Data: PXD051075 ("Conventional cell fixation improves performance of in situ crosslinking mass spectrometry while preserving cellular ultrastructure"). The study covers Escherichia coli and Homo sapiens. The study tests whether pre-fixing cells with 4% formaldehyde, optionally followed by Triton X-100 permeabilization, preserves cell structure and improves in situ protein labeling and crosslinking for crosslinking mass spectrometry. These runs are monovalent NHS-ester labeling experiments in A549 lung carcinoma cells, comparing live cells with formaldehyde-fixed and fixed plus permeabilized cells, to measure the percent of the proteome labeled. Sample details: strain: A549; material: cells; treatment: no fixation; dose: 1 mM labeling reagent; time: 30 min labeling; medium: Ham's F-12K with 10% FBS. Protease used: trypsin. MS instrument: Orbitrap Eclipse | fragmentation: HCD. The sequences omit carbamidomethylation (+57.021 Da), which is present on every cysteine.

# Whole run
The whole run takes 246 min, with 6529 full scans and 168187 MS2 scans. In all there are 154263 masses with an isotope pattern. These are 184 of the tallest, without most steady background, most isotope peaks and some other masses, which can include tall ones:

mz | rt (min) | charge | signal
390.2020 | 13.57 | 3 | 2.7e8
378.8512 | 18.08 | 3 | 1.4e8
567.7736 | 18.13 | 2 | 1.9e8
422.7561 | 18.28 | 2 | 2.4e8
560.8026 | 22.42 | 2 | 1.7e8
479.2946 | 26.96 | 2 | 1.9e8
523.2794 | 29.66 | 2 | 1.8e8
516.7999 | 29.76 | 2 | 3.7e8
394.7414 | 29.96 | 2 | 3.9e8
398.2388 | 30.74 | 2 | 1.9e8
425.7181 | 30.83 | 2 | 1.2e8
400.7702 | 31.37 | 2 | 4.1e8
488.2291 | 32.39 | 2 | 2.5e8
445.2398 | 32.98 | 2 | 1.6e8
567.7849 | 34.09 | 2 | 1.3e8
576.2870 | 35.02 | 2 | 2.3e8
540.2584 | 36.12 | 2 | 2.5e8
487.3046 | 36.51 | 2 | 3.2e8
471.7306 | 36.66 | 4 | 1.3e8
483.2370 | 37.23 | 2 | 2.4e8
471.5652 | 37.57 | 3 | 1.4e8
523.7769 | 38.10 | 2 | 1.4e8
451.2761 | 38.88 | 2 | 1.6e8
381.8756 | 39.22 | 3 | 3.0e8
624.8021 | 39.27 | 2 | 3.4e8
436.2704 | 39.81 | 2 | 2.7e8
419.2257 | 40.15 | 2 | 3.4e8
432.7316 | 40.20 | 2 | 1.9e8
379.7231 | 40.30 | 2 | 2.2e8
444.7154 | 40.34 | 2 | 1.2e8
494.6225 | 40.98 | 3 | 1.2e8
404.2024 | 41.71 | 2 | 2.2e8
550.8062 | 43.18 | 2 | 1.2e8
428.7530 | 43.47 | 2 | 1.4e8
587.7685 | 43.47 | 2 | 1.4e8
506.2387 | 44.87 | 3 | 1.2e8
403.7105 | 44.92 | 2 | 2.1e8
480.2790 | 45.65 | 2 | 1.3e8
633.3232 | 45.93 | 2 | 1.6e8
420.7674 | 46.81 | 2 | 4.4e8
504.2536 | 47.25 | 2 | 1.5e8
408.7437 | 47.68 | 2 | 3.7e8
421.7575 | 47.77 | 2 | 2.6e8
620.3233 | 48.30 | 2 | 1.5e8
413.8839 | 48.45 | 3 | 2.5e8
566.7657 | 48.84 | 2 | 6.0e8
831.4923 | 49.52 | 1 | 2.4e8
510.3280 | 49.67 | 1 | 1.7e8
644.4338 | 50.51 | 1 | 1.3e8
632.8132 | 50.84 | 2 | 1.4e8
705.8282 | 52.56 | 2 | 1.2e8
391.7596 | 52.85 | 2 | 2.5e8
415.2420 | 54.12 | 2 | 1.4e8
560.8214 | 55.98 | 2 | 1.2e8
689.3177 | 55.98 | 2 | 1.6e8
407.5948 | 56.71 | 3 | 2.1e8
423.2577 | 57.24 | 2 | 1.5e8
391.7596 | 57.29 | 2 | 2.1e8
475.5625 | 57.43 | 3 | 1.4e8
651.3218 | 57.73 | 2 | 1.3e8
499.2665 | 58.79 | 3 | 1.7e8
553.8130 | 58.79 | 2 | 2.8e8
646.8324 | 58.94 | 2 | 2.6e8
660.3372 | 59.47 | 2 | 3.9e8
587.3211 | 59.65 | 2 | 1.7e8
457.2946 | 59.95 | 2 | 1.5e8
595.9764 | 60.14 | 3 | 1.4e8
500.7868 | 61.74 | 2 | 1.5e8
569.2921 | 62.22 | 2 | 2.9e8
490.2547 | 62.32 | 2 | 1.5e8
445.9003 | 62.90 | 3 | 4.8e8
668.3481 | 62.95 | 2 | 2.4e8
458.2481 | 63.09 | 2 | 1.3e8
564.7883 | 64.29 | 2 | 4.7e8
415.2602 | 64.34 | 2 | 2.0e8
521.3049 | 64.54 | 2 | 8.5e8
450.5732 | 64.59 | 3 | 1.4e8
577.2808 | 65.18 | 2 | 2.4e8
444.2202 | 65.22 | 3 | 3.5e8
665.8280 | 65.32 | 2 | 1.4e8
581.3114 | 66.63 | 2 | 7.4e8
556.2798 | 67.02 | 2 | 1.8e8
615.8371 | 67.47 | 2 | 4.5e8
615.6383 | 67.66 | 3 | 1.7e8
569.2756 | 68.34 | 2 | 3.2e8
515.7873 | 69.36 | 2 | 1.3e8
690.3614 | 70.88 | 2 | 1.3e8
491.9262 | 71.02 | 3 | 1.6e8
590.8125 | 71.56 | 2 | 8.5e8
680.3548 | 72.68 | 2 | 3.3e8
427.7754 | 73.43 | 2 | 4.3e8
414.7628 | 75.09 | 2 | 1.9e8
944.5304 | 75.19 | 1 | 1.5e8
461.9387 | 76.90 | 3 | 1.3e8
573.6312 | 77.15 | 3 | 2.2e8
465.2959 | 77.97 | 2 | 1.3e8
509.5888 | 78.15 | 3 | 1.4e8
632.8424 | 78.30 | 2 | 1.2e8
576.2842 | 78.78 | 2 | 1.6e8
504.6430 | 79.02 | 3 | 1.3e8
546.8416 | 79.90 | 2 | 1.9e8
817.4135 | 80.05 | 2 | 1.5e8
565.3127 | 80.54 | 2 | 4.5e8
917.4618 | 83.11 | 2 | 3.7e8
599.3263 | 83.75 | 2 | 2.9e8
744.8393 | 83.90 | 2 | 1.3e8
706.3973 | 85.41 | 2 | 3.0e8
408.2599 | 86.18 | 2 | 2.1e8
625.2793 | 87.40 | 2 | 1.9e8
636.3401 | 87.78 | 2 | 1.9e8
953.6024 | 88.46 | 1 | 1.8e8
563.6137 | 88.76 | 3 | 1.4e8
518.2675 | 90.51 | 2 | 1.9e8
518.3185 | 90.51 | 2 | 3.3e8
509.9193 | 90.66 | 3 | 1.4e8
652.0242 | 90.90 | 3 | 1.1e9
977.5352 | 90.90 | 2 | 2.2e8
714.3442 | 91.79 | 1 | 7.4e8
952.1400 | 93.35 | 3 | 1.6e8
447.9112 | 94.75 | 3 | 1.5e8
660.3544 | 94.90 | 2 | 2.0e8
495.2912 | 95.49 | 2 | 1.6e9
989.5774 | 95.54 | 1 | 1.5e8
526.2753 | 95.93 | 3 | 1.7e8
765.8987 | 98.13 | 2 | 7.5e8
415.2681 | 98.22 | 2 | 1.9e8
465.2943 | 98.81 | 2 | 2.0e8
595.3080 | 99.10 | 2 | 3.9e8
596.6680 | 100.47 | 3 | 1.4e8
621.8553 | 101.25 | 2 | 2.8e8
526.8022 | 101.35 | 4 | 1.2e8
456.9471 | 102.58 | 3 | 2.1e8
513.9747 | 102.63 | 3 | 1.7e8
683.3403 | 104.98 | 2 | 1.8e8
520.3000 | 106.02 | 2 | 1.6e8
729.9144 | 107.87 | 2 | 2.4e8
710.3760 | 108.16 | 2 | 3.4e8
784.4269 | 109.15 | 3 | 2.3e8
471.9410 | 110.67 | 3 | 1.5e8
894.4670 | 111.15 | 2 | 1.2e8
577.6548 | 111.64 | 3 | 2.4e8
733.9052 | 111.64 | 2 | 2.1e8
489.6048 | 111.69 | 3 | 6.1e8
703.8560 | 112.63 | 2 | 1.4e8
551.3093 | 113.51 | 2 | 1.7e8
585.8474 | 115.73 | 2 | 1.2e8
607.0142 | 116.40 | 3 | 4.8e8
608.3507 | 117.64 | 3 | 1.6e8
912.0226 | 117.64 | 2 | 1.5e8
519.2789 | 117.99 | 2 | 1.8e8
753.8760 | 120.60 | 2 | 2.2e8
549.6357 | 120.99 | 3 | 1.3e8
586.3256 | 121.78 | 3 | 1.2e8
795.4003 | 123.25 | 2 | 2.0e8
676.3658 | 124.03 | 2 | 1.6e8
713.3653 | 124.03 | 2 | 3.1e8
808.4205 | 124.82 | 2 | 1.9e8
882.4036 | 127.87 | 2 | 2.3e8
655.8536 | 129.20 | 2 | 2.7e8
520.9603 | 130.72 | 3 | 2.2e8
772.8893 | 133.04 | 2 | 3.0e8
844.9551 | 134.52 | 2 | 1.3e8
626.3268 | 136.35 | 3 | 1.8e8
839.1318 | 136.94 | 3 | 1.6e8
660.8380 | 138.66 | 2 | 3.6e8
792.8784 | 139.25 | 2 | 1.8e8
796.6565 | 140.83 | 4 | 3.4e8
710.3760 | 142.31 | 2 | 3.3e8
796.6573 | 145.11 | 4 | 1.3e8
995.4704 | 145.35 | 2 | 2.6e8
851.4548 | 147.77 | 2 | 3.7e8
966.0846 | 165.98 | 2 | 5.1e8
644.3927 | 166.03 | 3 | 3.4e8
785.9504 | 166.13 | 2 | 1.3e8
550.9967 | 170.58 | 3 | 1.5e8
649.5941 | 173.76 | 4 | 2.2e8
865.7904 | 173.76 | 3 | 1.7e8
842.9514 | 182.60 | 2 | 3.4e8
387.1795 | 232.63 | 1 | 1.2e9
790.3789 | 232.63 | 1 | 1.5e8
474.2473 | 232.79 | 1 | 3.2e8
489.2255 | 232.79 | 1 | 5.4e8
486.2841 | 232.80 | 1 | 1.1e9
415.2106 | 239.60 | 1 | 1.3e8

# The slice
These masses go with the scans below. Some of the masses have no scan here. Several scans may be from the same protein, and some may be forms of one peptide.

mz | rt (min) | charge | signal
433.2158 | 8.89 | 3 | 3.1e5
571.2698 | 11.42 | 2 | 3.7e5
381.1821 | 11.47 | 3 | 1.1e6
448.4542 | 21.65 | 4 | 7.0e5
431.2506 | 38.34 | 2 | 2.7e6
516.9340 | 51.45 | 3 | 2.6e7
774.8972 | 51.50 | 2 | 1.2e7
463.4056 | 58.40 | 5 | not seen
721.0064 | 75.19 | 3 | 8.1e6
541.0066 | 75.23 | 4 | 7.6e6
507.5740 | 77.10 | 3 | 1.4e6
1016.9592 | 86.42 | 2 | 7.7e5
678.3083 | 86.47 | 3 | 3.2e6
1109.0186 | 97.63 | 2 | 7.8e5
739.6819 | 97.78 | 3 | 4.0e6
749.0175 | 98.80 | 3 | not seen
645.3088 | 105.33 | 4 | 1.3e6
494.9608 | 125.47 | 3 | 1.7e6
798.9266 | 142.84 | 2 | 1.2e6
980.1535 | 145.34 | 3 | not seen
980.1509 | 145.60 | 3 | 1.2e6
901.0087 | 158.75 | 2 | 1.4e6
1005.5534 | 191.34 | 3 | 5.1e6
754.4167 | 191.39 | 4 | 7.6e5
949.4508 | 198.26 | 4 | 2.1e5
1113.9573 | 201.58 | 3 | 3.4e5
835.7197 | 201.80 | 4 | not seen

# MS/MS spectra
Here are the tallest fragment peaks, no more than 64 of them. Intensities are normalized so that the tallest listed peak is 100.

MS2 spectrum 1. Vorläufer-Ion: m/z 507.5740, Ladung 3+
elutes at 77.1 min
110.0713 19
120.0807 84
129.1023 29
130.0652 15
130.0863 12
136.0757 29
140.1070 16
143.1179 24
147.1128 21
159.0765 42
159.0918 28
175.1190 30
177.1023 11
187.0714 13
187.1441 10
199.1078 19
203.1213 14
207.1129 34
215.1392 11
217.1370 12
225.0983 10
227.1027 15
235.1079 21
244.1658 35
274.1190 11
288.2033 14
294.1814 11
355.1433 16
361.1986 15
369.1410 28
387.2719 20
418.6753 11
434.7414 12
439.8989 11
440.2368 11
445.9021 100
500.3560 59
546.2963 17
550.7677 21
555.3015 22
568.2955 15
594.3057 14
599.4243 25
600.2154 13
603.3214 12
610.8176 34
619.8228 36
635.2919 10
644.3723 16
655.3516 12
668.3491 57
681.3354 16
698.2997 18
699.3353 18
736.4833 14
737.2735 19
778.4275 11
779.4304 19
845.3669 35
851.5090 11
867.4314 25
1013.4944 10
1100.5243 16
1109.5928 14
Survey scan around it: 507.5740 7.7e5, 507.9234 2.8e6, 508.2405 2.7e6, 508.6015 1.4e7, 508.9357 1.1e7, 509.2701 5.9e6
Matches:
1) FSWSSNLMQHQR | 99%
From: Zinc finger protein 787 (ZNF787, Q6DD87)
Peak identities: 110.07 imm H; 120.08 imm F; 159.09 imm W; 175.12 y1; 207.11 a2; 235.11 b2; 440.24 y3; 550.77 y9^2+; 568.30 y4; 635.29 y10-NH3^2+; 699.34 y5; 1013.49 y8; 1100.52 y9

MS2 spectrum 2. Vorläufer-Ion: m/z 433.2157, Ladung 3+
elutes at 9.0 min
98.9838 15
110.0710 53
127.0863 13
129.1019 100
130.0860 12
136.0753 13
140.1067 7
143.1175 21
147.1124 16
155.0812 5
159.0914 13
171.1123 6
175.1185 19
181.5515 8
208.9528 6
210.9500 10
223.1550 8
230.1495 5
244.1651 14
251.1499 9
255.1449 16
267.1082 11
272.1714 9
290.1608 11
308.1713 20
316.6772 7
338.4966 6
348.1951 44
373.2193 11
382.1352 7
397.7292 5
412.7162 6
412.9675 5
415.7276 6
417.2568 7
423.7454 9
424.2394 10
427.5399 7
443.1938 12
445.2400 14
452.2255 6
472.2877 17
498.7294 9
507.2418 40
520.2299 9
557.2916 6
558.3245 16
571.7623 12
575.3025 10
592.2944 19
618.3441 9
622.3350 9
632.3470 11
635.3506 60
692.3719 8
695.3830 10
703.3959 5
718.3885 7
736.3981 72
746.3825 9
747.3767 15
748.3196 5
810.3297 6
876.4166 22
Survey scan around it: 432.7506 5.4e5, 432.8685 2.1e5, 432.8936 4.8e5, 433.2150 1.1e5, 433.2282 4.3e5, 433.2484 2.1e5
Matches: unknown

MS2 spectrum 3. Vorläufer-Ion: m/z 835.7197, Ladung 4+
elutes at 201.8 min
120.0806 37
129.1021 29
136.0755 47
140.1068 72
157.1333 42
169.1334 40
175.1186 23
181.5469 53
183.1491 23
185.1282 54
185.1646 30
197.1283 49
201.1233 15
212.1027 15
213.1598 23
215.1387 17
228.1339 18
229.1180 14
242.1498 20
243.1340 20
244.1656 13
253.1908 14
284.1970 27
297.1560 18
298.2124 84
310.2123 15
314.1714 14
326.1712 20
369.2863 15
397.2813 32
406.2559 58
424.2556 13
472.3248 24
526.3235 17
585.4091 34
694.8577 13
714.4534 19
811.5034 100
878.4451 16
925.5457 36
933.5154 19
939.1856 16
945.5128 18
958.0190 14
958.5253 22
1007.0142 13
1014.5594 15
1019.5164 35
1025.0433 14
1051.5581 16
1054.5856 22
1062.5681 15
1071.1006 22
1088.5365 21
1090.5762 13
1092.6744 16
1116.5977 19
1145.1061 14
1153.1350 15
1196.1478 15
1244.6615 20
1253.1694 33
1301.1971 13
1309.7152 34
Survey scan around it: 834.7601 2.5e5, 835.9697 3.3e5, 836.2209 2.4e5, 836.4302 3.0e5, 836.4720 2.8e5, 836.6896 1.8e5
Matches:
1) ALLVEPVINSYLLAERDLYLENPEIK(prop)IR | 90%
From: Protein-glutamine gamma-glutamyltransferase 2 (TGM2, P21980)
Peak identities: 136.08 imm Y; 157.13 a2; 169.13 int. PV-CO; 175.12 y1; 185.13 b2; 185.16 int. LV-CO; 197.13 int. PV; 201.12 int. VE-CO; 212.10 int. NP; 213.16 int. LV; 215.14 int. LE-CO; 228.13 int. IN; 229.12 int. VE; 243.13 int. LE; 298.21 b3; 310.21 int. PVI; 314.17 int. LAE; 326.17 int. VEP; 369.29 a4; 397.28 b4; 406.26 y6^2+; 424.26 int. PVIN; 472.32 y3; 526.32 b5; 585.41 y4; 714.45 y5; 811.50 y6; 925.55 y7; 958.02 y15^2+; 958.53 y15^2+ M+1; 1014.56 y16^2+; 1054.59 y8; 1071.10 y17^2+; 1196.15 y19^2+; 1244.66 y20-NH3^2+; 1253.17 y20^2+; 1301.20 y21-NH3^2+; 1309.72 y21^2+

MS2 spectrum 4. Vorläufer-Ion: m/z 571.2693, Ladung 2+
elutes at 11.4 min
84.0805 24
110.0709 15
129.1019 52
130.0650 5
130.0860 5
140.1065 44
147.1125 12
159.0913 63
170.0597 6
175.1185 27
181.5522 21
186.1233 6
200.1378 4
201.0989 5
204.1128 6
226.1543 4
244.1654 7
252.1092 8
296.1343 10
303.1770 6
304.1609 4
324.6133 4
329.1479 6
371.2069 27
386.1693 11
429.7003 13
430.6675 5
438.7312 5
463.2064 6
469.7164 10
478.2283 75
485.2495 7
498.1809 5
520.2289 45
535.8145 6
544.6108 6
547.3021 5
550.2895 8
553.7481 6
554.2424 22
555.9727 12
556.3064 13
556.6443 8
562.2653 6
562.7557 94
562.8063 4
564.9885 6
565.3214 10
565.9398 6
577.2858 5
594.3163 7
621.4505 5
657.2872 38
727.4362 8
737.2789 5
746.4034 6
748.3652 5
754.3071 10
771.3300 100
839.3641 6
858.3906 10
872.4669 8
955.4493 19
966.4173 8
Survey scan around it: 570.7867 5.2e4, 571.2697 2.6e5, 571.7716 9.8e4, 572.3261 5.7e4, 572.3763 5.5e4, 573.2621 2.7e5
Matches:
1) WK(prop)NHGCQR | 90%
From: Protein-glutamine gamma-glutamyltransferase 2 (TGM2, P21980)
Peak identities: 110.07 imm H; 159.09 imm W; 175.12 y1; 252.11 int. NH; 303.18 y2; 329.15 y5^2+; 371.21 b2; 386.17 y6^2+; 463.21 y3; 469.72 y7-NH3^2+; 478.23 y7^2+; 485.25 b3; 520.23 y4; 562.27 precursor-H2O^2+; 562.76 precursor-NH3^2+; 657.29 y5; 754.31 y6-NH3; 771.33 y6; 839.36 b6; 955.45 y7

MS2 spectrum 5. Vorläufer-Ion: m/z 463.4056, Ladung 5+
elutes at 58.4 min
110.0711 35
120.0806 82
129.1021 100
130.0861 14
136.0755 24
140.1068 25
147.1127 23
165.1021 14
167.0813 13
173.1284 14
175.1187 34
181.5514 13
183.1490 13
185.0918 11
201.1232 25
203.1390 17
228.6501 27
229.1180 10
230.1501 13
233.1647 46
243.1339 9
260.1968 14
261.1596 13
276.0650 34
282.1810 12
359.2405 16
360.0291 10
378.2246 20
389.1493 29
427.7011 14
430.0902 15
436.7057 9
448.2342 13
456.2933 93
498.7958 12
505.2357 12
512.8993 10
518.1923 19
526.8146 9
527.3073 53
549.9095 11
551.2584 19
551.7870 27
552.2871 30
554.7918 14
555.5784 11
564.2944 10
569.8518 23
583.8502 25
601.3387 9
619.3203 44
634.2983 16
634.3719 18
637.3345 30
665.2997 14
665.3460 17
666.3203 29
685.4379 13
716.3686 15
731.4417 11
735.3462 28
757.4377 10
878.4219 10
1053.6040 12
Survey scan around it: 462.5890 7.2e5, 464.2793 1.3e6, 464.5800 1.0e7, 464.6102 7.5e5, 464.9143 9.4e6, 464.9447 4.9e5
Matches:
1) CDLELETN(deam)GRDHHTADLCR | 85%
From: Protein-glutamine gamma-glutamyltransferase 2 (TGM2, P21980)
Peak identities: 110.07 imm H; 175.12 y1; 276.07 b2; 389.15 b3; 427.70 y7-H2O^2+; 436.71 y7^2+; 448.23 y3; 505.24 y8^2+; 518.19 b4; 634.30 y5; 735.35 y6

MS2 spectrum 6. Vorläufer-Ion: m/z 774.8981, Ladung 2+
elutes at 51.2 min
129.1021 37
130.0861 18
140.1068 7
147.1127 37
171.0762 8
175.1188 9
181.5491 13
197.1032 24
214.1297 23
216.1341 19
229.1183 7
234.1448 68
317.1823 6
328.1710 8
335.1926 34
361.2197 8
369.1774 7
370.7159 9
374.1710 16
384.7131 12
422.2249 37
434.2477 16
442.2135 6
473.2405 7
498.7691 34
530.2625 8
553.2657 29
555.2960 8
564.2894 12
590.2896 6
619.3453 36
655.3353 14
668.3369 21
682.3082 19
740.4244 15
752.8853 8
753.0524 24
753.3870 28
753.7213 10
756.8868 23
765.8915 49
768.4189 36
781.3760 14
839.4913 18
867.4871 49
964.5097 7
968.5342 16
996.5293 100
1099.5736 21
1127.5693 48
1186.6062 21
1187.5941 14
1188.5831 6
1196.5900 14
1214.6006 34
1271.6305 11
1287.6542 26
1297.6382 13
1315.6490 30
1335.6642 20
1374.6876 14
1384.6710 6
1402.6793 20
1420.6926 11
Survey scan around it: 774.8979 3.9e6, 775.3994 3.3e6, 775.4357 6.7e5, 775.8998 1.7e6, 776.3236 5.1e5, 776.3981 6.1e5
Matches:
1) GRPCK(prop)IVEMSTSK | 90%
From: Eukaryotic translation initiation factor 5A-1 (EIF5A, P63241) (or a close relative)
Peak identities: 129.10 y1-H2O; 130.09 y1-NH3; 147.11 y1; 197.10 b2-NH3; 214.13 b2; 216.13 y2-H2O; 229.12 int. VE; 234.14 y2; 317.18 y3-H2O; 335.19 y3; 384.71 b6^2+; 422.22 y4; 434.25 b7^2+; 442.21 int. PCK(prop); 473.24 int. IVEM; 498.77 b8^2+; 553.27 y5; 555.30 int. PCK(prop)I; 564.29 b9^2+; 655.34 b5; 668.34 y11^2+; 682.31 y6; 740.42 a6; 765.89 precursor-H2O^2+; 768.42 b6; 781.38 y7; 839.49 a7; 867.49 b7; 968.53 a8; 996.53 b8; 1099.57 a9; 1127.57 b9; 1186.61 a10; 1196.59 b10-H2O; 1214.60 b10; 1287.65 a11; 1297.64 b11-H2O; 1315.65 b11; 1335.66 y11; 1374.69 a12; 1384.67 b12-H2O; 1402.68 b12

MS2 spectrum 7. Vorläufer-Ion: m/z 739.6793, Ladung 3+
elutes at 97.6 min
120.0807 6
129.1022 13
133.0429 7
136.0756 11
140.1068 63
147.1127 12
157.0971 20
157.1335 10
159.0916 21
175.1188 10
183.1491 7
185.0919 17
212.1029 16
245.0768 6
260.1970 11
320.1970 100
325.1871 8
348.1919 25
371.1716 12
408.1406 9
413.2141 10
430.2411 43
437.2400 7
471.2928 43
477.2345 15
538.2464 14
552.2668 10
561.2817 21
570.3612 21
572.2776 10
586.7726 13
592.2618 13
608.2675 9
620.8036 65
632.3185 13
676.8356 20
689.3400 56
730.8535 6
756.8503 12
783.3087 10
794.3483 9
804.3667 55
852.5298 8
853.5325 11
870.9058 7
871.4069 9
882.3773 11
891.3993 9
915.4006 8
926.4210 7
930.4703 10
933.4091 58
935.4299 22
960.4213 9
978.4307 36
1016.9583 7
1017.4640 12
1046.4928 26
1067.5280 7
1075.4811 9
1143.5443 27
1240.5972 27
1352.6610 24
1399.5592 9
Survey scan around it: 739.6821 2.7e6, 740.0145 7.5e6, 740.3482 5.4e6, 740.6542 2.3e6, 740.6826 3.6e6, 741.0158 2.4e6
Matches:
1) K(prop)YEDICPSTHNMDVPNIK | 90%
From: Eukaryotic translation initiation factor 5A-1 (EIF5A, P63241) (or a close relative)
Peak identities: 129.10 y1-H2O; 133.04 imm C(cam); 136.08 imm Y; 147.11 y1; 157.13 a1; 260.20 y2; 320.20 a2; 325.19 int. PNI; 348.19 b2; 371.17 int. ICP; 408.14 int. YED; 471.29 y4; 477.23 b3; 570.36 y5; 592.26 b4; 676.84 y12^2+; 756.85 y13^2+; 870.91 y15^2+; 871.41 y15^2+ M+1; 926.42 y16-H2O^2+; 930.47 y8; 935.43 y16^2+; 1016.96 y17^2+; 1017.46 y17^2+ M+1; 1067.53 y9; 1352.66 y12

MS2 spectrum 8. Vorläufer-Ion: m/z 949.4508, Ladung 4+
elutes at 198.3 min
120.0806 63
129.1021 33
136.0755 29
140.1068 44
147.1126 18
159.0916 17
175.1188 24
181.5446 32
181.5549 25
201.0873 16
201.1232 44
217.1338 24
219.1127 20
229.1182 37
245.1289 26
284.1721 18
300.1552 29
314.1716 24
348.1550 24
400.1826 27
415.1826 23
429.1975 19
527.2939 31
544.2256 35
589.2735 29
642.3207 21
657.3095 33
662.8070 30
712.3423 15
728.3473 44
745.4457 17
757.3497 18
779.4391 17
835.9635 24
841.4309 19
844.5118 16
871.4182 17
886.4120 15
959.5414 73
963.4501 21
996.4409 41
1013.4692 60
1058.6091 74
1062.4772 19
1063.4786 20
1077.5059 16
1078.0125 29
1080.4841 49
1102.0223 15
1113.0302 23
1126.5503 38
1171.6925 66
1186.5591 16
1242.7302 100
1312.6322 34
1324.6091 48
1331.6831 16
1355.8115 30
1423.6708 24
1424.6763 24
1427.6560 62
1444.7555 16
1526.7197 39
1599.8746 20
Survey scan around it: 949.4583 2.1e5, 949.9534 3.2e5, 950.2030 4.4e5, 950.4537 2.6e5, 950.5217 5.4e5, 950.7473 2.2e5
Matches:
1) EGDLSTKYDAPFVFAEVNADVVDWIQQDDGSVHK | 98%
From: Protein-glutamine gamma-glutamyltransferase 2 (TGM2, P21980)
Peak identities: 120.08 imm F; 129.10 y1-H2O; 136.08 imm Y; 147.11 y1; 159.09 imm W; 201.09 int. AE; 201.12 int. LS; 217.13 int. PF-CO; 219.11 int. FA; 245.13 int. PF; 284.17 y2; 314.17 int. DVV; 348.16 int. FAE; 400.18 int. VNAD; 415.18 b4; 429.20 int. DVVD; 527.29 y5; 589.27 b11^2+; 642.32 y6; 662.81 b12^2+; 712.34 b13^2+; 757.35 y7; 963.45 y17^2+; 996.44 y9-NH3; 1013.47 y9; 1062.48 b10-H2O; 1063.48 b10-H2O M+1; 1077.51 y19^2+; 1078.01 y19^2+ M+1; 1080.48 b10; 1113.03 y20^2+; 1126.55 y10; 1186.56 y21^2+; 1312.63 y11; 1324.61 b12; 1423.67 b13; 1424.68 b13 M+1; 1427.66 y12; 1526.72 y13
Further peaks fit a co-eluting peptide: DLADELALVDVIEDKLK, 2+, precursor 950.02. Ions: 229.12 b2; 300.16 b3; 544.23 b5; 657.31 b6; 728.35 b7; 745.45 y6; 841.43 b8; 844.51 y7; 959.54 y8; 1058.61 y9; 1171.69 y10; 1242.73 y11; 1355.81 y12; 1599.87 y14

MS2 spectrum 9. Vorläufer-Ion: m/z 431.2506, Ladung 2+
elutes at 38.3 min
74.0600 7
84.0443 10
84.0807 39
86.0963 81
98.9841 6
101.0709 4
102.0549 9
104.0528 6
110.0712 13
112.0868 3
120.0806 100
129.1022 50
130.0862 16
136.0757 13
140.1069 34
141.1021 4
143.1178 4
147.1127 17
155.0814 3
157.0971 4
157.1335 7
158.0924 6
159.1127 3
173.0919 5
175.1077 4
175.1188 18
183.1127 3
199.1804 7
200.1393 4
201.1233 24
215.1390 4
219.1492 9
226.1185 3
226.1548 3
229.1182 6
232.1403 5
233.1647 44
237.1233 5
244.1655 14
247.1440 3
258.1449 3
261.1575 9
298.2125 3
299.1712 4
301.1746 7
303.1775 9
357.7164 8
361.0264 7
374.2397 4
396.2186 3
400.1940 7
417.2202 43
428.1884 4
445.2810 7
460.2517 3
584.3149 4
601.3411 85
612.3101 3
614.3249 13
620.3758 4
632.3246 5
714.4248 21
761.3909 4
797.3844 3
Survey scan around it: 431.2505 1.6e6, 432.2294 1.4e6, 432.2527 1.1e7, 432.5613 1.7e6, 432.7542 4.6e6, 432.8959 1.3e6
Matches:
1) FLK(prop)NAGR | 90%
From: Protein-glutamine gamma-glutamyltransferase 2 (TGM2, P21980)
Peak identities: 86.10 imm L/I; 112.09 imm R-NH3; 120.08 imm F; 158.09 y1-NH3; 175.12 y1; 232.14 y2; 233.16 a2; 261.16 b2; 298.21 int. LK(prop); 299.17 int. K(prop)N; 301.17 y5^2+; 303.18 y3; 357.72 y6^2+; 400.19 y4-NH3; 417.22 y4; 445.28 b3; 584.31 y5-NH3; 601.34 y5; 714.42 y6

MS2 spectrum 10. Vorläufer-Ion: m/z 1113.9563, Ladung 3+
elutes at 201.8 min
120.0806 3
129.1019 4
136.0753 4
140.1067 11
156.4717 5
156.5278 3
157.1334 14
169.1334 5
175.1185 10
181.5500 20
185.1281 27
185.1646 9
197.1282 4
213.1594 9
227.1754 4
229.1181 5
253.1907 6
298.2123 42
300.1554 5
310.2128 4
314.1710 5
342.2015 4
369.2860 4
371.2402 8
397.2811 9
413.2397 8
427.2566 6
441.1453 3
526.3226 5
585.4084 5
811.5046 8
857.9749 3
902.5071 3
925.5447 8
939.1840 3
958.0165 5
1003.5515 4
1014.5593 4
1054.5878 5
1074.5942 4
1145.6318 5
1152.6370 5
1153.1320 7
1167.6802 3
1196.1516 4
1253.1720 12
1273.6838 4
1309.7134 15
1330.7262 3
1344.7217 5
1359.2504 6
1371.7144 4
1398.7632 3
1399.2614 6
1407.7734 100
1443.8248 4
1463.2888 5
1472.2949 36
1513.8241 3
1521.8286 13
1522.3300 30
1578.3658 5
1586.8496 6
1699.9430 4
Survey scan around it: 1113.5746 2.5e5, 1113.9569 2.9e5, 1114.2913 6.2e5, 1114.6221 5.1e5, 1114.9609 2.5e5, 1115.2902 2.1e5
Same neutral mass as scan 3, at another charge and at about the same time. The peaks in common include that scan's y6, y7, y8, y15^2+, y16^2+, y19^2+, y20^2+ and y21^2+.
Matches:
1) ALLVEPVINSYLLAERDLYLENPEIK(prop)IR | 75%
From: Protein-glutamine gamma-glutamyltransferase 2 (TGM2, P21980), if the peptide is right
Peak identities: 136.08 imm Y; 157.13 a2; 169.13 int. PV-CO; 175.12 y1; 185.13 b2; 185.16 int. LV-CO; 197.13 int. PV; 213.16 int. LV; 227.18 int. LL; 229.12 int. VE; 298.21 b3; 310.21 int. PVI; 314.17 int. LAE; 342.20 int. LVE; 369.29 a4; 397.28 b4; 427.26 int. EIK(prop); 526.32 b5; 585.41 y4; 811.50 y6; 857.97 y13^2+; 925.54 y7; 958.02 y15^2+; 1014.56 y16^2+; 1054.59 y8; 1152.64 y18^2+; 1153.13 y18^2+ M+1; 1167.68 y9; 1196.15 y19^2+; 1253.17 y20^2+; 1309.71 y21^2+; 1330.73 y10; 1359.25 y22^2+; 1398.76 y23-H2O^2+; 1399.26 y23-NH3^2+; 1407.77 y23^2+; 1443.82 y11; 1463.29 y24-H2O^2+; 1472.29 y24^2+; 1521.83 y25^2+; 1522.33 y25^2+ M+1; 1578.37 y26^2+

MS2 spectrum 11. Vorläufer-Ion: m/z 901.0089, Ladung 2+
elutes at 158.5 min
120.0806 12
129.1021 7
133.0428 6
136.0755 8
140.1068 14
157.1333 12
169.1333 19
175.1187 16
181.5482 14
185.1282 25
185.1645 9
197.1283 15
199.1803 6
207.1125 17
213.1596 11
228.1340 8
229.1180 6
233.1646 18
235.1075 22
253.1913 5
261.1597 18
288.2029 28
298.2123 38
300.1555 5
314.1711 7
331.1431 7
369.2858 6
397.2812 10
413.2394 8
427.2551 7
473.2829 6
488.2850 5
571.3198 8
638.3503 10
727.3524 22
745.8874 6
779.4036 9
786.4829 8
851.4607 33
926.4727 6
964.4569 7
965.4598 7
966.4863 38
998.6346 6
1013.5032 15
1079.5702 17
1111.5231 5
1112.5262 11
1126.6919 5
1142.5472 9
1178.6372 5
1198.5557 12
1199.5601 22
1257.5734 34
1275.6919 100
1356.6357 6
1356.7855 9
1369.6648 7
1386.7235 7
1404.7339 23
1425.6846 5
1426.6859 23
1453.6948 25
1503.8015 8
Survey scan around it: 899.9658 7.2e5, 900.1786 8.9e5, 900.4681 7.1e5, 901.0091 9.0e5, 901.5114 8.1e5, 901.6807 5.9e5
Relative to scan 3, the neutral mass is about 1538.85 Da lighter. Shared peaks include scan 3's b2, b3, b4 and y1.
Matches:
1) ALLVEPVIN(deam)SYLLAER | 99%
From: Protein-glutamine gamma-glutamyltransferase 2 (TGM2, P21980)
Peak identities: 136.08 imm Y; 157.13 a2; 175.12 y1; 185.13 b2; 298.21 b3; 314.17 int. LAE; 369.29 a4; 397.28 b4; 427.26 int. LLAE; 488.29 y4; 638.35 y11^2+; 851.46 y7; 966.49 y8; 1079.57 y9; 1178.64 y10; 1275.69 y11; 1386.72 y12-H2O; 1404.73 y12; 1503.80 y13

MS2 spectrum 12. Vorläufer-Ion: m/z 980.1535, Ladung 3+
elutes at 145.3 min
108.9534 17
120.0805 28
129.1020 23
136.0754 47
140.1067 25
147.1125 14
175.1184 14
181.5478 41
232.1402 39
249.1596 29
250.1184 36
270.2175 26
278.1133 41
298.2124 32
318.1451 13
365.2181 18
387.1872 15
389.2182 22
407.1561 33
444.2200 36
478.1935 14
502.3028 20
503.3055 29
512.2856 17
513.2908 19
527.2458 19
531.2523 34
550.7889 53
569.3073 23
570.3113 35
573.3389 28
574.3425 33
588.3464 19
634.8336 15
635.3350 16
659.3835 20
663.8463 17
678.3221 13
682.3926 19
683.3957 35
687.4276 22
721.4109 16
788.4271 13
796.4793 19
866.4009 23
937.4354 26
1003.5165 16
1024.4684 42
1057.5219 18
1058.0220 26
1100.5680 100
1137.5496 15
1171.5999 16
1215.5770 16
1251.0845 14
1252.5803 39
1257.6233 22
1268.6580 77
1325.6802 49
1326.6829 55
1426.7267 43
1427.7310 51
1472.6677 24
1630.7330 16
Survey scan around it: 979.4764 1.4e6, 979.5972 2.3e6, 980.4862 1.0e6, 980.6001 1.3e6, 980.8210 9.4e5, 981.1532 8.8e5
Matches:
1) NYEASVDSLTFSVVTGPAPSQEAGTK(prop)AR | 40%
From: Protein-glutamine gamma-glutamyltransferase 2 (TGM2, P21980), if the peptide is right
Peak identities: 120.08 imm F; 136.08 imm Y; 175.12 y1; 250.12 a2; 278.11 b2; 387.19 int. EASV; 407.16 b3; 478.19 b4; 550.79 y10^2+; 588.35 y5; 634.83 y12^2+; 635.34 y12^2+ M+1; 659.38 y6; 788.43 y7; 1003.52 y9; 1100.57 y10; 1171.60 y11; 1268.66 y12; 1325.68 y13; 1326.68 y13 M+1; 1426.73 y14; 1427.73 y14 M+1

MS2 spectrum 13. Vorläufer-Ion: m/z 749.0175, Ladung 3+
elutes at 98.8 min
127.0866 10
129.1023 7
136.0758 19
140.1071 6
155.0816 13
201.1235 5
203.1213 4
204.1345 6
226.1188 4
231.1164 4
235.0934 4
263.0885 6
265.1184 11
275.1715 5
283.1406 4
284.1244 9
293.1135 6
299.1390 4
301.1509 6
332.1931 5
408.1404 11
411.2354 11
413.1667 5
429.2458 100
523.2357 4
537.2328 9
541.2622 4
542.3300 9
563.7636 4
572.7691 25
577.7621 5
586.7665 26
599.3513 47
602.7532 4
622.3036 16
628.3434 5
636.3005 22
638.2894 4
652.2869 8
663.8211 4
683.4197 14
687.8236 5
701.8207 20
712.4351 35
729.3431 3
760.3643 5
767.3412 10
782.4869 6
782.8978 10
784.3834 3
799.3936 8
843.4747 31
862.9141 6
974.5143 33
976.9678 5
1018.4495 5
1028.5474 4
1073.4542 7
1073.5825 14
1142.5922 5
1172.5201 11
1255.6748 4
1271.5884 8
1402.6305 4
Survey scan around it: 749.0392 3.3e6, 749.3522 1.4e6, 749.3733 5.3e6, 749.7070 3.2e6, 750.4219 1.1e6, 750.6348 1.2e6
Matches:
1) YEDICPSTHNMDVPNIK(prop)R | 35%
From: Eukaryotic translation initiation factor 5A-1 (EIF5A, P63241) (or a close relative), if the peptide is right
Peak identities: 136.08 imm Y; 265.12 a2; 293.11 b2; 408.14 b3; 683.42 y5; 782.49 y6; 782.90 y13^2+; 862.91 y14^2+; 976.97 y16^2+; 1028.55 y8; 1142.59 y9

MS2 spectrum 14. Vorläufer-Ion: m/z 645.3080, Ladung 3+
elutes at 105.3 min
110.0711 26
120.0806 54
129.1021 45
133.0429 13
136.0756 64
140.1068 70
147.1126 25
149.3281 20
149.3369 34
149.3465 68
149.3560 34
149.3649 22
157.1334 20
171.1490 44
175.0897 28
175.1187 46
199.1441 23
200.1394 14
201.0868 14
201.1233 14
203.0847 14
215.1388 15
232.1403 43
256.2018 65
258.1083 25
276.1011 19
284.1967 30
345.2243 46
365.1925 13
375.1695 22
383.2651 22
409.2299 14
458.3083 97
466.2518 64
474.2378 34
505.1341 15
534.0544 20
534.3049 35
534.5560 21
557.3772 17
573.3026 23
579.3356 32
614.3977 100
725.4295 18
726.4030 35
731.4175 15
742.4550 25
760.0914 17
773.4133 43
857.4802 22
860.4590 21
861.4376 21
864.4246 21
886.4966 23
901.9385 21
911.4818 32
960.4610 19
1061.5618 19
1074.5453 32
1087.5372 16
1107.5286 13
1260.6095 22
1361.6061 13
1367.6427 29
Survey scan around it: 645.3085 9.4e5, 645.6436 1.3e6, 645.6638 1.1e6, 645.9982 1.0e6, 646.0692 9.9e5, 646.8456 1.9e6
Matches:
1) VVSGMVNCN(deam)DDQGVLLGR | 90%
2) VVSGMVN(deam)CNDDQGVLLGR | 5%
From: Protein-glutamine gamma-glutamyltransferase 2 (TGM2, P21980)
Peak identities (best match): 133.04 imm C(cam); 171.15 a2; 175.12 y1; 199.14 b2; 232.14 y2; 276.10 int. SGM; 284.20 int. LLG; 345.22 y3; 375.17 int. VSGM; 383.27 int. GVLL; 458.31 y4; 474.24 b5; 505.13 int. NCN(deam)D; 557.38 y5; 573.30 b6; 614.40 y6; 725.43 y7-NH3; 742.46 y7; 857.48 y8; 1087.54 y10; 1361.61 y12

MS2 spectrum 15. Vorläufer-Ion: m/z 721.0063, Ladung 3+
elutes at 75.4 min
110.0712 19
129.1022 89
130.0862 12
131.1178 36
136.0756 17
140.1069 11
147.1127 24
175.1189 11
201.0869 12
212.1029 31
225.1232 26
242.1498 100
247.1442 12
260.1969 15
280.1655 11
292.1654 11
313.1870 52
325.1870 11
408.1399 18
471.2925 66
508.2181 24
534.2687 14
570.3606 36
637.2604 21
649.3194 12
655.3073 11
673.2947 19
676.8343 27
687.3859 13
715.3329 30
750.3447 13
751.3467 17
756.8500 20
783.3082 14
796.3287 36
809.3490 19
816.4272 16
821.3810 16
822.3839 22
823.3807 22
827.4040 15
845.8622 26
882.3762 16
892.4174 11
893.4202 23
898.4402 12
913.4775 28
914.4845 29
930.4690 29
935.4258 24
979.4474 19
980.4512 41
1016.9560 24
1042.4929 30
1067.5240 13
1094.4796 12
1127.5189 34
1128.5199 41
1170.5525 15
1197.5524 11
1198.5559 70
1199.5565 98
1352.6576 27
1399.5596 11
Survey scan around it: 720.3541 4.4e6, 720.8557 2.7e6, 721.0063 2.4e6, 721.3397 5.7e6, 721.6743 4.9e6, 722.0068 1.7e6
Against scan 7, this peptide measures about 56.02 Da lighter. The peaks in common include scan 7's y5, y8, y9, y12, y12^2+, y13^2+, y16^2+ and y17^2+. Moved by the same mass: scan 7's b2 to 292.17.
Matches:
1) KYEDICPSTHNMDVPNIK | 99%
From: Eukaryotic translation initiation factor 5A-1 (EIF5A, P63241) (or a close relative)
Peak identities: 110.07 imm H; 129.10 y1-H2O; 130.09 y1-NH3; 136.08 imm Y; 147.11 y1; 260.20 y2; 292.17 b2; 325.19 int. PNI; 408.14 int. YED; 471.29 y4; 534.27 y9^2+; 570.36 y5; 649.32 b5; 673.29 b11^2+; 676.83 y12^2+; 715.33 precursor-NH3^3+; 756.85 y13^2+; 796.33 b13^2+; 809.35 b6; 816.43 y7; 845.86 b14^2+; 930.47 y8; 935.43 y16^2+; 1016.96 y17^2+; 1067.52 y9; 1094.48 b9; 1352.66 y12
Further peaks fit a co-eluting peptide: LQAFSAAIESCNK, 2+, precursor 719.85. Ions: 242.15 b2; 313.19 b3; 508.22 y4; 637.26 y5; 750.34 y6; 821.38 y7; 892.42 y8; 979.45 y9; 1197.55 y11

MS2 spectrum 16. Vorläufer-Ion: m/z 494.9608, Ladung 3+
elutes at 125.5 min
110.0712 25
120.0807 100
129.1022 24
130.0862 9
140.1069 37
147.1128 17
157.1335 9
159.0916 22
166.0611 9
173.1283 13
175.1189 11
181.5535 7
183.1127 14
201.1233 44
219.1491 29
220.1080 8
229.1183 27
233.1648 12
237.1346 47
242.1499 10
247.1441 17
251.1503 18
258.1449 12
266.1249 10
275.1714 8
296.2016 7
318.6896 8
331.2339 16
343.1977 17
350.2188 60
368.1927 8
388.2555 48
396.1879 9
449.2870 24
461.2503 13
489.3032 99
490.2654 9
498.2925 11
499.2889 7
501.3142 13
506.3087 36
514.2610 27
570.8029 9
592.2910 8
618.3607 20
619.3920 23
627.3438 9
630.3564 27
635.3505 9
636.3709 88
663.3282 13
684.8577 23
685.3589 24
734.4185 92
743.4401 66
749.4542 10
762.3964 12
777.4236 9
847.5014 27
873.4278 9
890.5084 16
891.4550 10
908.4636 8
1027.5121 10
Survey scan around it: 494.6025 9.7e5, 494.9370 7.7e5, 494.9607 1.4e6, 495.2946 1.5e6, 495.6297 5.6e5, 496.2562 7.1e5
Matches:
1) VHLVGIDIFTGK(prop)K | 90%
From: Eukaryotic translation initiation factor 5A-1 (EIF5A, P63241) (or a close relative)
Peak identities: 110.07 imm H; 120.08 imm F; 129.10 y1-H2O; 130.09 y1-NH3; 147.11 y1; 201.12 int. ID-CO; 229.12 int. ID; 237.13 b2; 242.15 int. GK(prop); 251.15 int. HL; 318.69 y5^2+; 331.23 y2; 343.20 int. TGK(prop); 350.22 b3; 388.26 y3; 449.29 b4; 489.30 y4; 490.27 int. FTGK(prop); 506.31 b5; 618.36 y5-H2O; 619.39 b6; 636.37 y5; 734.42 b7; 749.45 y6; 847.50 b8

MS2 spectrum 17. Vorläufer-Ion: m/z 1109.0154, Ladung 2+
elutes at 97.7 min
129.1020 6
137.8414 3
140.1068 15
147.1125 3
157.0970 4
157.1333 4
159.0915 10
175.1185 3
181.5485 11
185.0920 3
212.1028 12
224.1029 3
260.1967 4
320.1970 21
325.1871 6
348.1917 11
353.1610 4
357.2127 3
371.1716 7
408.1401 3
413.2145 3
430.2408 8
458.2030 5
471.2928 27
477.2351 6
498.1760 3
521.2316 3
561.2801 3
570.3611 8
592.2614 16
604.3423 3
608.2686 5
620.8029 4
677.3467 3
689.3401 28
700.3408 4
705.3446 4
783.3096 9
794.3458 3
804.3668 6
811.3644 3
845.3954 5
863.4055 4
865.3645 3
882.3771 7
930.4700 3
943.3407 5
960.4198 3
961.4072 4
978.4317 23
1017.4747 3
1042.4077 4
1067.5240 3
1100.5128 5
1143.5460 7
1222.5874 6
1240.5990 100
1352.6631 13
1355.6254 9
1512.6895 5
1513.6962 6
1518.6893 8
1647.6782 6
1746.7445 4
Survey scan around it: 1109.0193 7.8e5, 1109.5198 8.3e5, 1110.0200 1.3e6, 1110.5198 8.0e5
Same neutral mass as scan 7, in a different charge state and at about the same time. Recurring here: that scan's b4, y1, y2, y4, y5, y8, y9 and y12.
Matches:
1) K(prop)YEDICPSTHNMDVPNIK | 90%
From: Eukaryotic translation initiation factor 5A-1 (EIF5A, P63241) (or a close relative)
Peak identities: 129.10 y1-H2O; 147.11 y1; 157.13 a1; 260.20 y2; 320.20 a2; 325.19 int. PNI; 348.19 b2; 357.21 y3-NH3; 371.17 int. ICP; 408.14 int. YED; 458.20 int. ICPS; 471.29 y4; 477.24 b3; 498.18 int. HNMD; 570.36 y5; 592.26 b4; 677.35 a5; 705.34 b5; 930.47 y8; 1067.52 y9; 1100.51 precursor-NH3^2+; 1352.66 y12; 1512.69 y13; 1513.70 y13 M+1; 1647.68 b13; 1746.74 b14

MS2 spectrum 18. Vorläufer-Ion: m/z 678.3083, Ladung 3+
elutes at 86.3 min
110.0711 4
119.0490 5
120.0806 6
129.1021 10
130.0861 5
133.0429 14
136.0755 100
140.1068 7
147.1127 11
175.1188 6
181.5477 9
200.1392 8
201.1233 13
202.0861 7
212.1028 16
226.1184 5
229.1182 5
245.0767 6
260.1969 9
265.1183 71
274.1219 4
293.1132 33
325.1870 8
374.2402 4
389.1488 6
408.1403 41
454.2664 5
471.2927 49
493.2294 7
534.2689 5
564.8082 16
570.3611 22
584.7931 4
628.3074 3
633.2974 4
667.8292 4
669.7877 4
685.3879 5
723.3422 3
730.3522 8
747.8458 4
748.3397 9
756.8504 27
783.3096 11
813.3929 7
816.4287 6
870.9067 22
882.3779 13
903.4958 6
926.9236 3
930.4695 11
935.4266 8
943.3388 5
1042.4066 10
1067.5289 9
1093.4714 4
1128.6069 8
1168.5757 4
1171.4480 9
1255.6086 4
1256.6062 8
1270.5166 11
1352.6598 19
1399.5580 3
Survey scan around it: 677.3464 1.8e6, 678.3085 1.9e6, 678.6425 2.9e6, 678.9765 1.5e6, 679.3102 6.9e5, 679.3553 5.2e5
Against scan 15, the neutral mass is about 128.09 Da lighter. Recurring here: scan 15's y5, y7, y8, y9, y9^2+, y12, y13^2+ and y16^2+.
Matches:
1) YEDICPSTHNMDVPNIK | 99%
From: Eukaryotic translation initiation factor 5A-1 (EIF5A, P63241) (or a close relative)
Peak identities: 110.07 imm H; 129.10 y1-H2O; 130.09 y1-NH3; 133.04 imm C(cam); 136.08 imm Y; 147.11 y1; 201.12 int. DI-CO; 212.10 int. PN; 229.12 int. DI; 245.08 int. ED; 260.20 y2; 265.12 a2; 274.12 int. IC; 293.11 b2; 325.19 int. PNI; 374.24 y3; 389.15 int. DIC; 408.14 b3; 454.27 y4-NH3; 471.29 y4; 534.27 y9^2+; 570.36 y5; 584.79 y10^2+; 628.31 y11^2+; 667.83 y12-H2O^2+; 685.39 y6; 747.85 y13-H2O^2+; 748.34 y13-NH3^2+; 756.85 y13^2+; 813.39 y14^2+; 816.43 y7; 870.91 y15^2+; 930.47 y8; 935.43 y16^2+; 1067.53 y9; 1168.58 y10; 1255.61 y11; 1352.66 y12

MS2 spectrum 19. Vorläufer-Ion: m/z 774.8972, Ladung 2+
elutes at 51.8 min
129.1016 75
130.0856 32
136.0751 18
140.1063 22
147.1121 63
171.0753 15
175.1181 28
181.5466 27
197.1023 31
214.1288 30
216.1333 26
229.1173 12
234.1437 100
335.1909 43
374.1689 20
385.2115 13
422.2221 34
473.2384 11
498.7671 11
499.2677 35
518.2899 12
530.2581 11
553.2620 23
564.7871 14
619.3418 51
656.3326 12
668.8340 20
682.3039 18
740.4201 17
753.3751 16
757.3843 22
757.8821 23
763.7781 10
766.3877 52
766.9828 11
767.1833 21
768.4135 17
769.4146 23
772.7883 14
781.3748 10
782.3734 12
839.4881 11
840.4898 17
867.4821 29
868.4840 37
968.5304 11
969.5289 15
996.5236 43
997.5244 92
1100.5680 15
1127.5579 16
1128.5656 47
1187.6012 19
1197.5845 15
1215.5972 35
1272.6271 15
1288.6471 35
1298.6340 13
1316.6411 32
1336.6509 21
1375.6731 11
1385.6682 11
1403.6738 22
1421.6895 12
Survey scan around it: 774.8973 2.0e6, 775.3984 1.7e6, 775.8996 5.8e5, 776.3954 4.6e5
Same precursor as scan 6. Recurring here: that scan's b9, y1, y2, y3, y4, y5, y6 and y7.
Matches:
1) GRPCK(prop)IVEMSTSK | 90%
From: Eukaryotic translation initiation factor 5A-1 (EIF5A, P63241) (or a close relative)
Peak identities: 129.10 y1-H2O; 130.09 y1-NH3; 147.11 y1; 197.10 b2-NH3; 214.13 b2; 216.13 y2-H2O; 234.14 y2; 335.19 y3; 422.22 y4; 473.24 int. IVEM; 498.77 b8^2+; 553.26 y5; 682.30 y6; 740.42 a6; 768.41 b6; 781.37 y7; 839.49 a7; 867.48 b7; 968.53 a8; 996.52 b8; 1127.56 b9

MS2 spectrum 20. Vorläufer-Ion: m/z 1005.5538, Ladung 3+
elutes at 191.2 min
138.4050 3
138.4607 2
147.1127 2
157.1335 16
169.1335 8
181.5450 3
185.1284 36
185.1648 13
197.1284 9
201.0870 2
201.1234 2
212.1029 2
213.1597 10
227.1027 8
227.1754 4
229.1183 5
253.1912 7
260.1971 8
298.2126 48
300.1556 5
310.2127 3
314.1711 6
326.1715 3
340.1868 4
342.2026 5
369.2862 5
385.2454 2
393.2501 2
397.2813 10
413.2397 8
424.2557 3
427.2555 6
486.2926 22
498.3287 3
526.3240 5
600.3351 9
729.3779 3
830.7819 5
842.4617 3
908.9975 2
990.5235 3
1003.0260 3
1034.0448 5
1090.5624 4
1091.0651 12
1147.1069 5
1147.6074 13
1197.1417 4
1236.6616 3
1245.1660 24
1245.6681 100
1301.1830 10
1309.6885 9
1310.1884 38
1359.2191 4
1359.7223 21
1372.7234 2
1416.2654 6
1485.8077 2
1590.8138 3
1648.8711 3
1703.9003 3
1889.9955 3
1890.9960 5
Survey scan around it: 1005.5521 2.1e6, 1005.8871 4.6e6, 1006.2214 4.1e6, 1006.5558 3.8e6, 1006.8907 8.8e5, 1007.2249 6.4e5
Compared with scan 3, this peptide measures about 325.21 Da lighter. Recurring here: that scan's b2, b3, b4 and b5. Moved by the same mass: scan 3's y3 to 147.11 (y1 here), y4 to 260.20 (y2 here), y6 to 486.29 (y4 here), y7 to 600.34 (y5 here), y8 to 729.38 (y6 here).
Matches:
1) ALLVEPVINSYLLAERDLYLENPEIK | 90%
From: Protein-glutamine gamma-glutamyltransferase 2 (TGM2, P21980)
Peak identities: 147.11 y1; 157.13 a2; 185.13 b2; 260.20 y2; 298.21 b3; 310.21 int. PVI; 314.17 int. LAE; 326.17 int. VEP; 340.19 int. PEI; 342.20 int. LVE; 369.29 a4; 397.28 b4; 424.26 int. PVIN; 427.26 int. LLAE; 486.29 y4; 498.33 a5; 526.32 b5; 600.34 y5; 729.38 y6; 842.46 y7; 1090.56 y18^2+; 1147.11 y19^2+; 1236.66 y21-NH3^2+; 1245.17 y21^2+; 1301.18 y22-NH3^2+; 1309.69 y22^2+; 1359.22 y23^2+

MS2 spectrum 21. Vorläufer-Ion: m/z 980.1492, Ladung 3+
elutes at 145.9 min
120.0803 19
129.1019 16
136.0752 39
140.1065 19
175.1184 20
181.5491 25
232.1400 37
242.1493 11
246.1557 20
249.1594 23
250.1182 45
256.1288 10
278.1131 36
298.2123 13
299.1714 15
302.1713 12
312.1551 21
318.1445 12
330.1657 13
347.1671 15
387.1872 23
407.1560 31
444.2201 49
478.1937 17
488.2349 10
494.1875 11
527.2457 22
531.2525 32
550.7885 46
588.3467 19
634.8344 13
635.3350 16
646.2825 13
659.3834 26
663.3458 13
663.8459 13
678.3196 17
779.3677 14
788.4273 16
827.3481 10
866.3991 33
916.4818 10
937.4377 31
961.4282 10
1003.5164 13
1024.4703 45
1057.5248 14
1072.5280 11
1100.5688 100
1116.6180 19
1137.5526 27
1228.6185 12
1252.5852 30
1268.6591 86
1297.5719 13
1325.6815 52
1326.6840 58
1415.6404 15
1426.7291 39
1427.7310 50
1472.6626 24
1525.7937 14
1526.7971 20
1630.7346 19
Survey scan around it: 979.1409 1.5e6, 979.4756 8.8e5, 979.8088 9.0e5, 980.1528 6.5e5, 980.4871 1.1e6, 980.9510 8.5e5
Matches:
1) NYEASVDSLTFSVVTGPAPSQEAGTK(prop)AR | 85%
From: Protein-glutamine gamma-glutamyltransferase 2 (TGM2, P21980)
Peak identities: 120.08 imm F; 136.08 imm Y; 175.12 y1; 246.16 y2; 250.12 a2; 256.13 int. TGP; 278.11 b2; 302.17 int. SLT; 387.19 int. EASV; 407.16 b3; 478.19 b4; 550.79 y10^2+; 588.35 y5; 634.83 y12^2+; 635.34 y12^2+ M+1; 646.28 b6-H2O; 659.38 y6; 663.35 y13^2+; 663.85 y13^2+ M+1; 788.43 y7; 916.48 y8; 961.43 b9-H2O; 1003.52 y9; 1100.57 y10; 1268.66 y12; 1325.68 y13; 1326.68 y13 M+1; 1426.73 y14; 1427.73 y14 M+1; 1525.79 y15; 1526.80 y15 M+1

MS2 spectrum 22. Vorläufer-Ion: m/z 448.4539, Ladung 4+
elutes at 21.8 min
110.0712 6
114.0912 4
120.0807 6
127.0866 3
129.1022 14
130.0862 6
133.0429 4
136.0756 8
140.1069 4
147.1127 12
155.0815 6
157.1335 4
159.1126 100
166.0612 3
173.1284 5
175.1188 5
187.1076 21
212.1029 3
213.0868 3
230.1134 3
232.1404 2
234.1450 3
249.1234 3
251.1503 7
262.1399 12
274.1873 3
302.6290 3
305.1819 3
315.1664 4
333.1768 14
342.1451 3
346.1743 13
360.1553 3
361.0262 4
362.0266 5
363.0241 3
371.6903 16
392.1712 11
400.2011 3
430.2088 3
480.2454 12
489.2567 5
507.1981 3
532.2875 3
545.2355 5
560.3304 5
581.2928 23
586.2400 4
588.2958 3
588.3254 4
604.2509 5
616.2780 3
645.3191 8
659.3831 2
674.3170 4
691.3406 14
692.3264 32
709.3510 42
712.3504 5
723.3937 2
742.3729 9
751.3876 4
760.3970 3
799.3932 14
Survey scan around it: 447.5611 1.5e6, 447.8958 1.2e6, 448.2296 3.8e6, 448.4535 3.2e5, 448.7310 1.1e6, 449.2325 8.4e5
Matches:
1) IHTGEKPYTCPDCGR | 90%
From: Zinc finger protein 787 (ZNF787, Q6DD87)
Peak identities: 110.07 imm H; 133.04 imm C(cam); 136.08 imm Y; 175.12 y1; 232.14 y2; 251.15 b2; 302.63 y5^2+; 392.17 y3; 507.20 y4; 586.24 y5-H2O; 604.25 y5

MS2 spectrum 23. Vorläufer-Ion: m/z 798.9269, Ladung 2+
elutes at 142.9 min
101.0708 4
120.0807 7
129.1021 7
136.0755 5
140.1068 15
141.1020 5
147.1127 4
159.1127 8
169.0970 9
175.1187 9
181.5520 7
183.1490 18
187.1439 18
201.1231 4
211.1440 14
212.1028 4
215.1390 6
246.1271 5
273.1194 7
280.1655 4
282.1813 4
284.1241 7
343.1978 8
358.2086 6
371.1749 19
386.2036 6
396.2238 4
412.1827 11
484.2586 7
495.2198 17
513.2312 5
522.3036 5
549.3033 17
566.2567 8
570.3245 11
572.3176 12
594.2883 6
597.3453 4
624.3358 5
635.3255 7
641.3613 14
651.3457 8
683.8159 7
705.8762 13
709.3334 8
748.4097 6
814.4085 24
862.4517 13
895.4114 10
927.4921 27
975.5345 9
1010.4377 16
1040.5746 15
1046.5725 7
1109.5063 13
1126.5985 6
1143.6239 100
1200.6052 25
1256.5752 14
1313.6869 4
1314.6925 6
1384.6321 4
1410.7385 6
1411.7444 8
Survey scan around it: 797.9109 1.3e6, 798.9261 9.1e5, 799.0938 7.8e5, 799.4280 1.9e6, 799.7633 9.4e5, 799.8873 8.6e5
Matches:
1) SVPLCILYEK(prop)YR | 90%
From: Protein-glutamine gamma-glutamyltransferase 2 (TGM2, P21980)
Peak identities: 136.08 imm Y; 159.11 a2; 169.10 b2-H2O; 175.12 y1; 371.17 int. PLC; 484.26 int. PLCI; 522.30 y3; 597.35 int. PLCIL; 651.35 y4; 705.88 y10^2+; 814.41 y5; 927.49 y6; 1040.57 y7; 1200.61 y8; 1313.69 y9; 1314.69 y9 M+1; 1410.74 y10; 1411.74 y10 M+1

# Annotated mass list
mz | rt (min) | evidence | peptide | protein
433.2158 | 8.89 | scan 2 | unlabelled | -
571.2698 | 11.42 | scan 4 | WK(prop)NHGCQR | TGM2
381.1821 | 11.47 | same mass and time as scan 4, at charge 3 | WK(prop)NHGCQR | TGM2
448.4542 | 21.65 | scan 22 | IHTGEKPYTCPDCGR | ZNF787
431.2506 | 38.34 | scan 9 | FLK(prop)NAGR | TGM2
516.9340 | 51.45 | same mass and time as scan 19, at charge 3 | GRPCK(prop)IVEMSTSK | EIF5A (or a close relative)
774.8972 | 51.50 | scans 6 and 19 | GRPCK(prop)IVEMSTSK | EIF5A (or a close relative)
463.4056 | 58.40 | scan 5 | CDLELETN(deam)GRDHHTADLCR | TGM2
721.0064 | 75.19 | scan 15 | KYEDICPSTHNMDVPNIK | EIF5A (or a close relative)
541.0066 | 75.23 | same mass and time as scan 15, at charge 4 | KYEDICPSTHNMDVPNIK | EIF5A (or a close relative)
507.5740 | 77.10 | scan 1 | FSWSSNLMQHQR | ZNF787
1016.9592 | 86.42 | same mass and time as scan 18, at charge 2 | YEDICPSTHNMDVPNIK | EIF5A (or a close relative)
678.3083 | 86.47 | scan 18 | YEDICPSTHNMDVPNIK | EIF5A (or a close relative)
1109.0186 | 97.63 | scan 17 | K(prop)YEDICPSTHNMDVPNIK | EIF5A (or a close relative)
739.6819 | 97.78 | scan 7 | K(prop)YEDICPSTHNMDVPNIK | EIF5A (or a close relative)
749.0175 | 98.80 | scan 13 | YEDICPSTHNMDVPNIK(prop)R (only a guess) | EIF5A (or a close relative), if the peptide is right
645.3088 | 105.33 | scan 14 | VVSGMVNCN(deam)DDQGVLLGR (site uncertain) | TGM2
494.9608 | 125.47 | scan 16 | VHLVGIDIFTGK(prop)K | EIF5A (or a close relative)
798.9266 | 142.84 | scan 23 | SVPLCILYEK(prop)YR | TGM2
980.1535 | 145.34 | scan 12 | NYEASVDSLTFSVVTGPAPSQEAGTK(prop)AR (only a guess) | TGM2, if the peptide is right
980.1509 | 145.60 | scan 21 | NYEASVDSLTFSVVTGPAPSQEAGTK(prop)AR | TGM2
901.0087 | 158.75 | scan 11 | ALLVEPVIN(deam)SYLLAER | TGM2
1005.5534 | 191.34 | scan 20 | ALLVEPVINSYLLAERDLYLENPEIK | TGM2
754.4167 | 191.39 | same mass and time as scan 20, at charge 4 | ALLVEPVINSYLLAERDLYLENPEIK | TGM2
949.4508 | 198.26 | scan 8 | EGDLSTKYDAPFVFAEVNADVVDWIQQDDGSVHK | TGM2
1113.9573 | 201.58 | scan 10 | ALLVEPVINSYLLAERDLYLENPEIK(prop)IR (uncertain) | TGM2, if the peptide is right
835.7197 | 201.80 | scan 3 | ALLVEPVINSYLLAERDLYLENPEIK(prop)IR | TGM2

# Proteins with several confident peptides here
- Scans 1 and 22: 2 peptides of Zinc finger protein 787 (ZNF787, Q6DD87). These scans cover residues 131-157 of its 382 residues.
- Scans 3, 4, 5, 8, 9, 11, 14, 20, 21 and 23: 10 peptides of Protein-glutamine gamma-glutamyltransferase 2 (TGM2, P21980). These scans cover residues 10-28, 49-76, 203-209, 223-240, 264-271, 381-414, 541-552 and 565-592 of its 687 residues. Scans 10 and 12 may belong here too.
- Scans 6, 7, 15, 16, 17, 18 and 19: 4 peptides of Eukaryotic translation initiation factor 5A-1 (EIF5A, P63241). These scans cover residues 35-47 and 56-85 of its 154 residues. Each could also come from a close relative. Scan 13 may belong here too.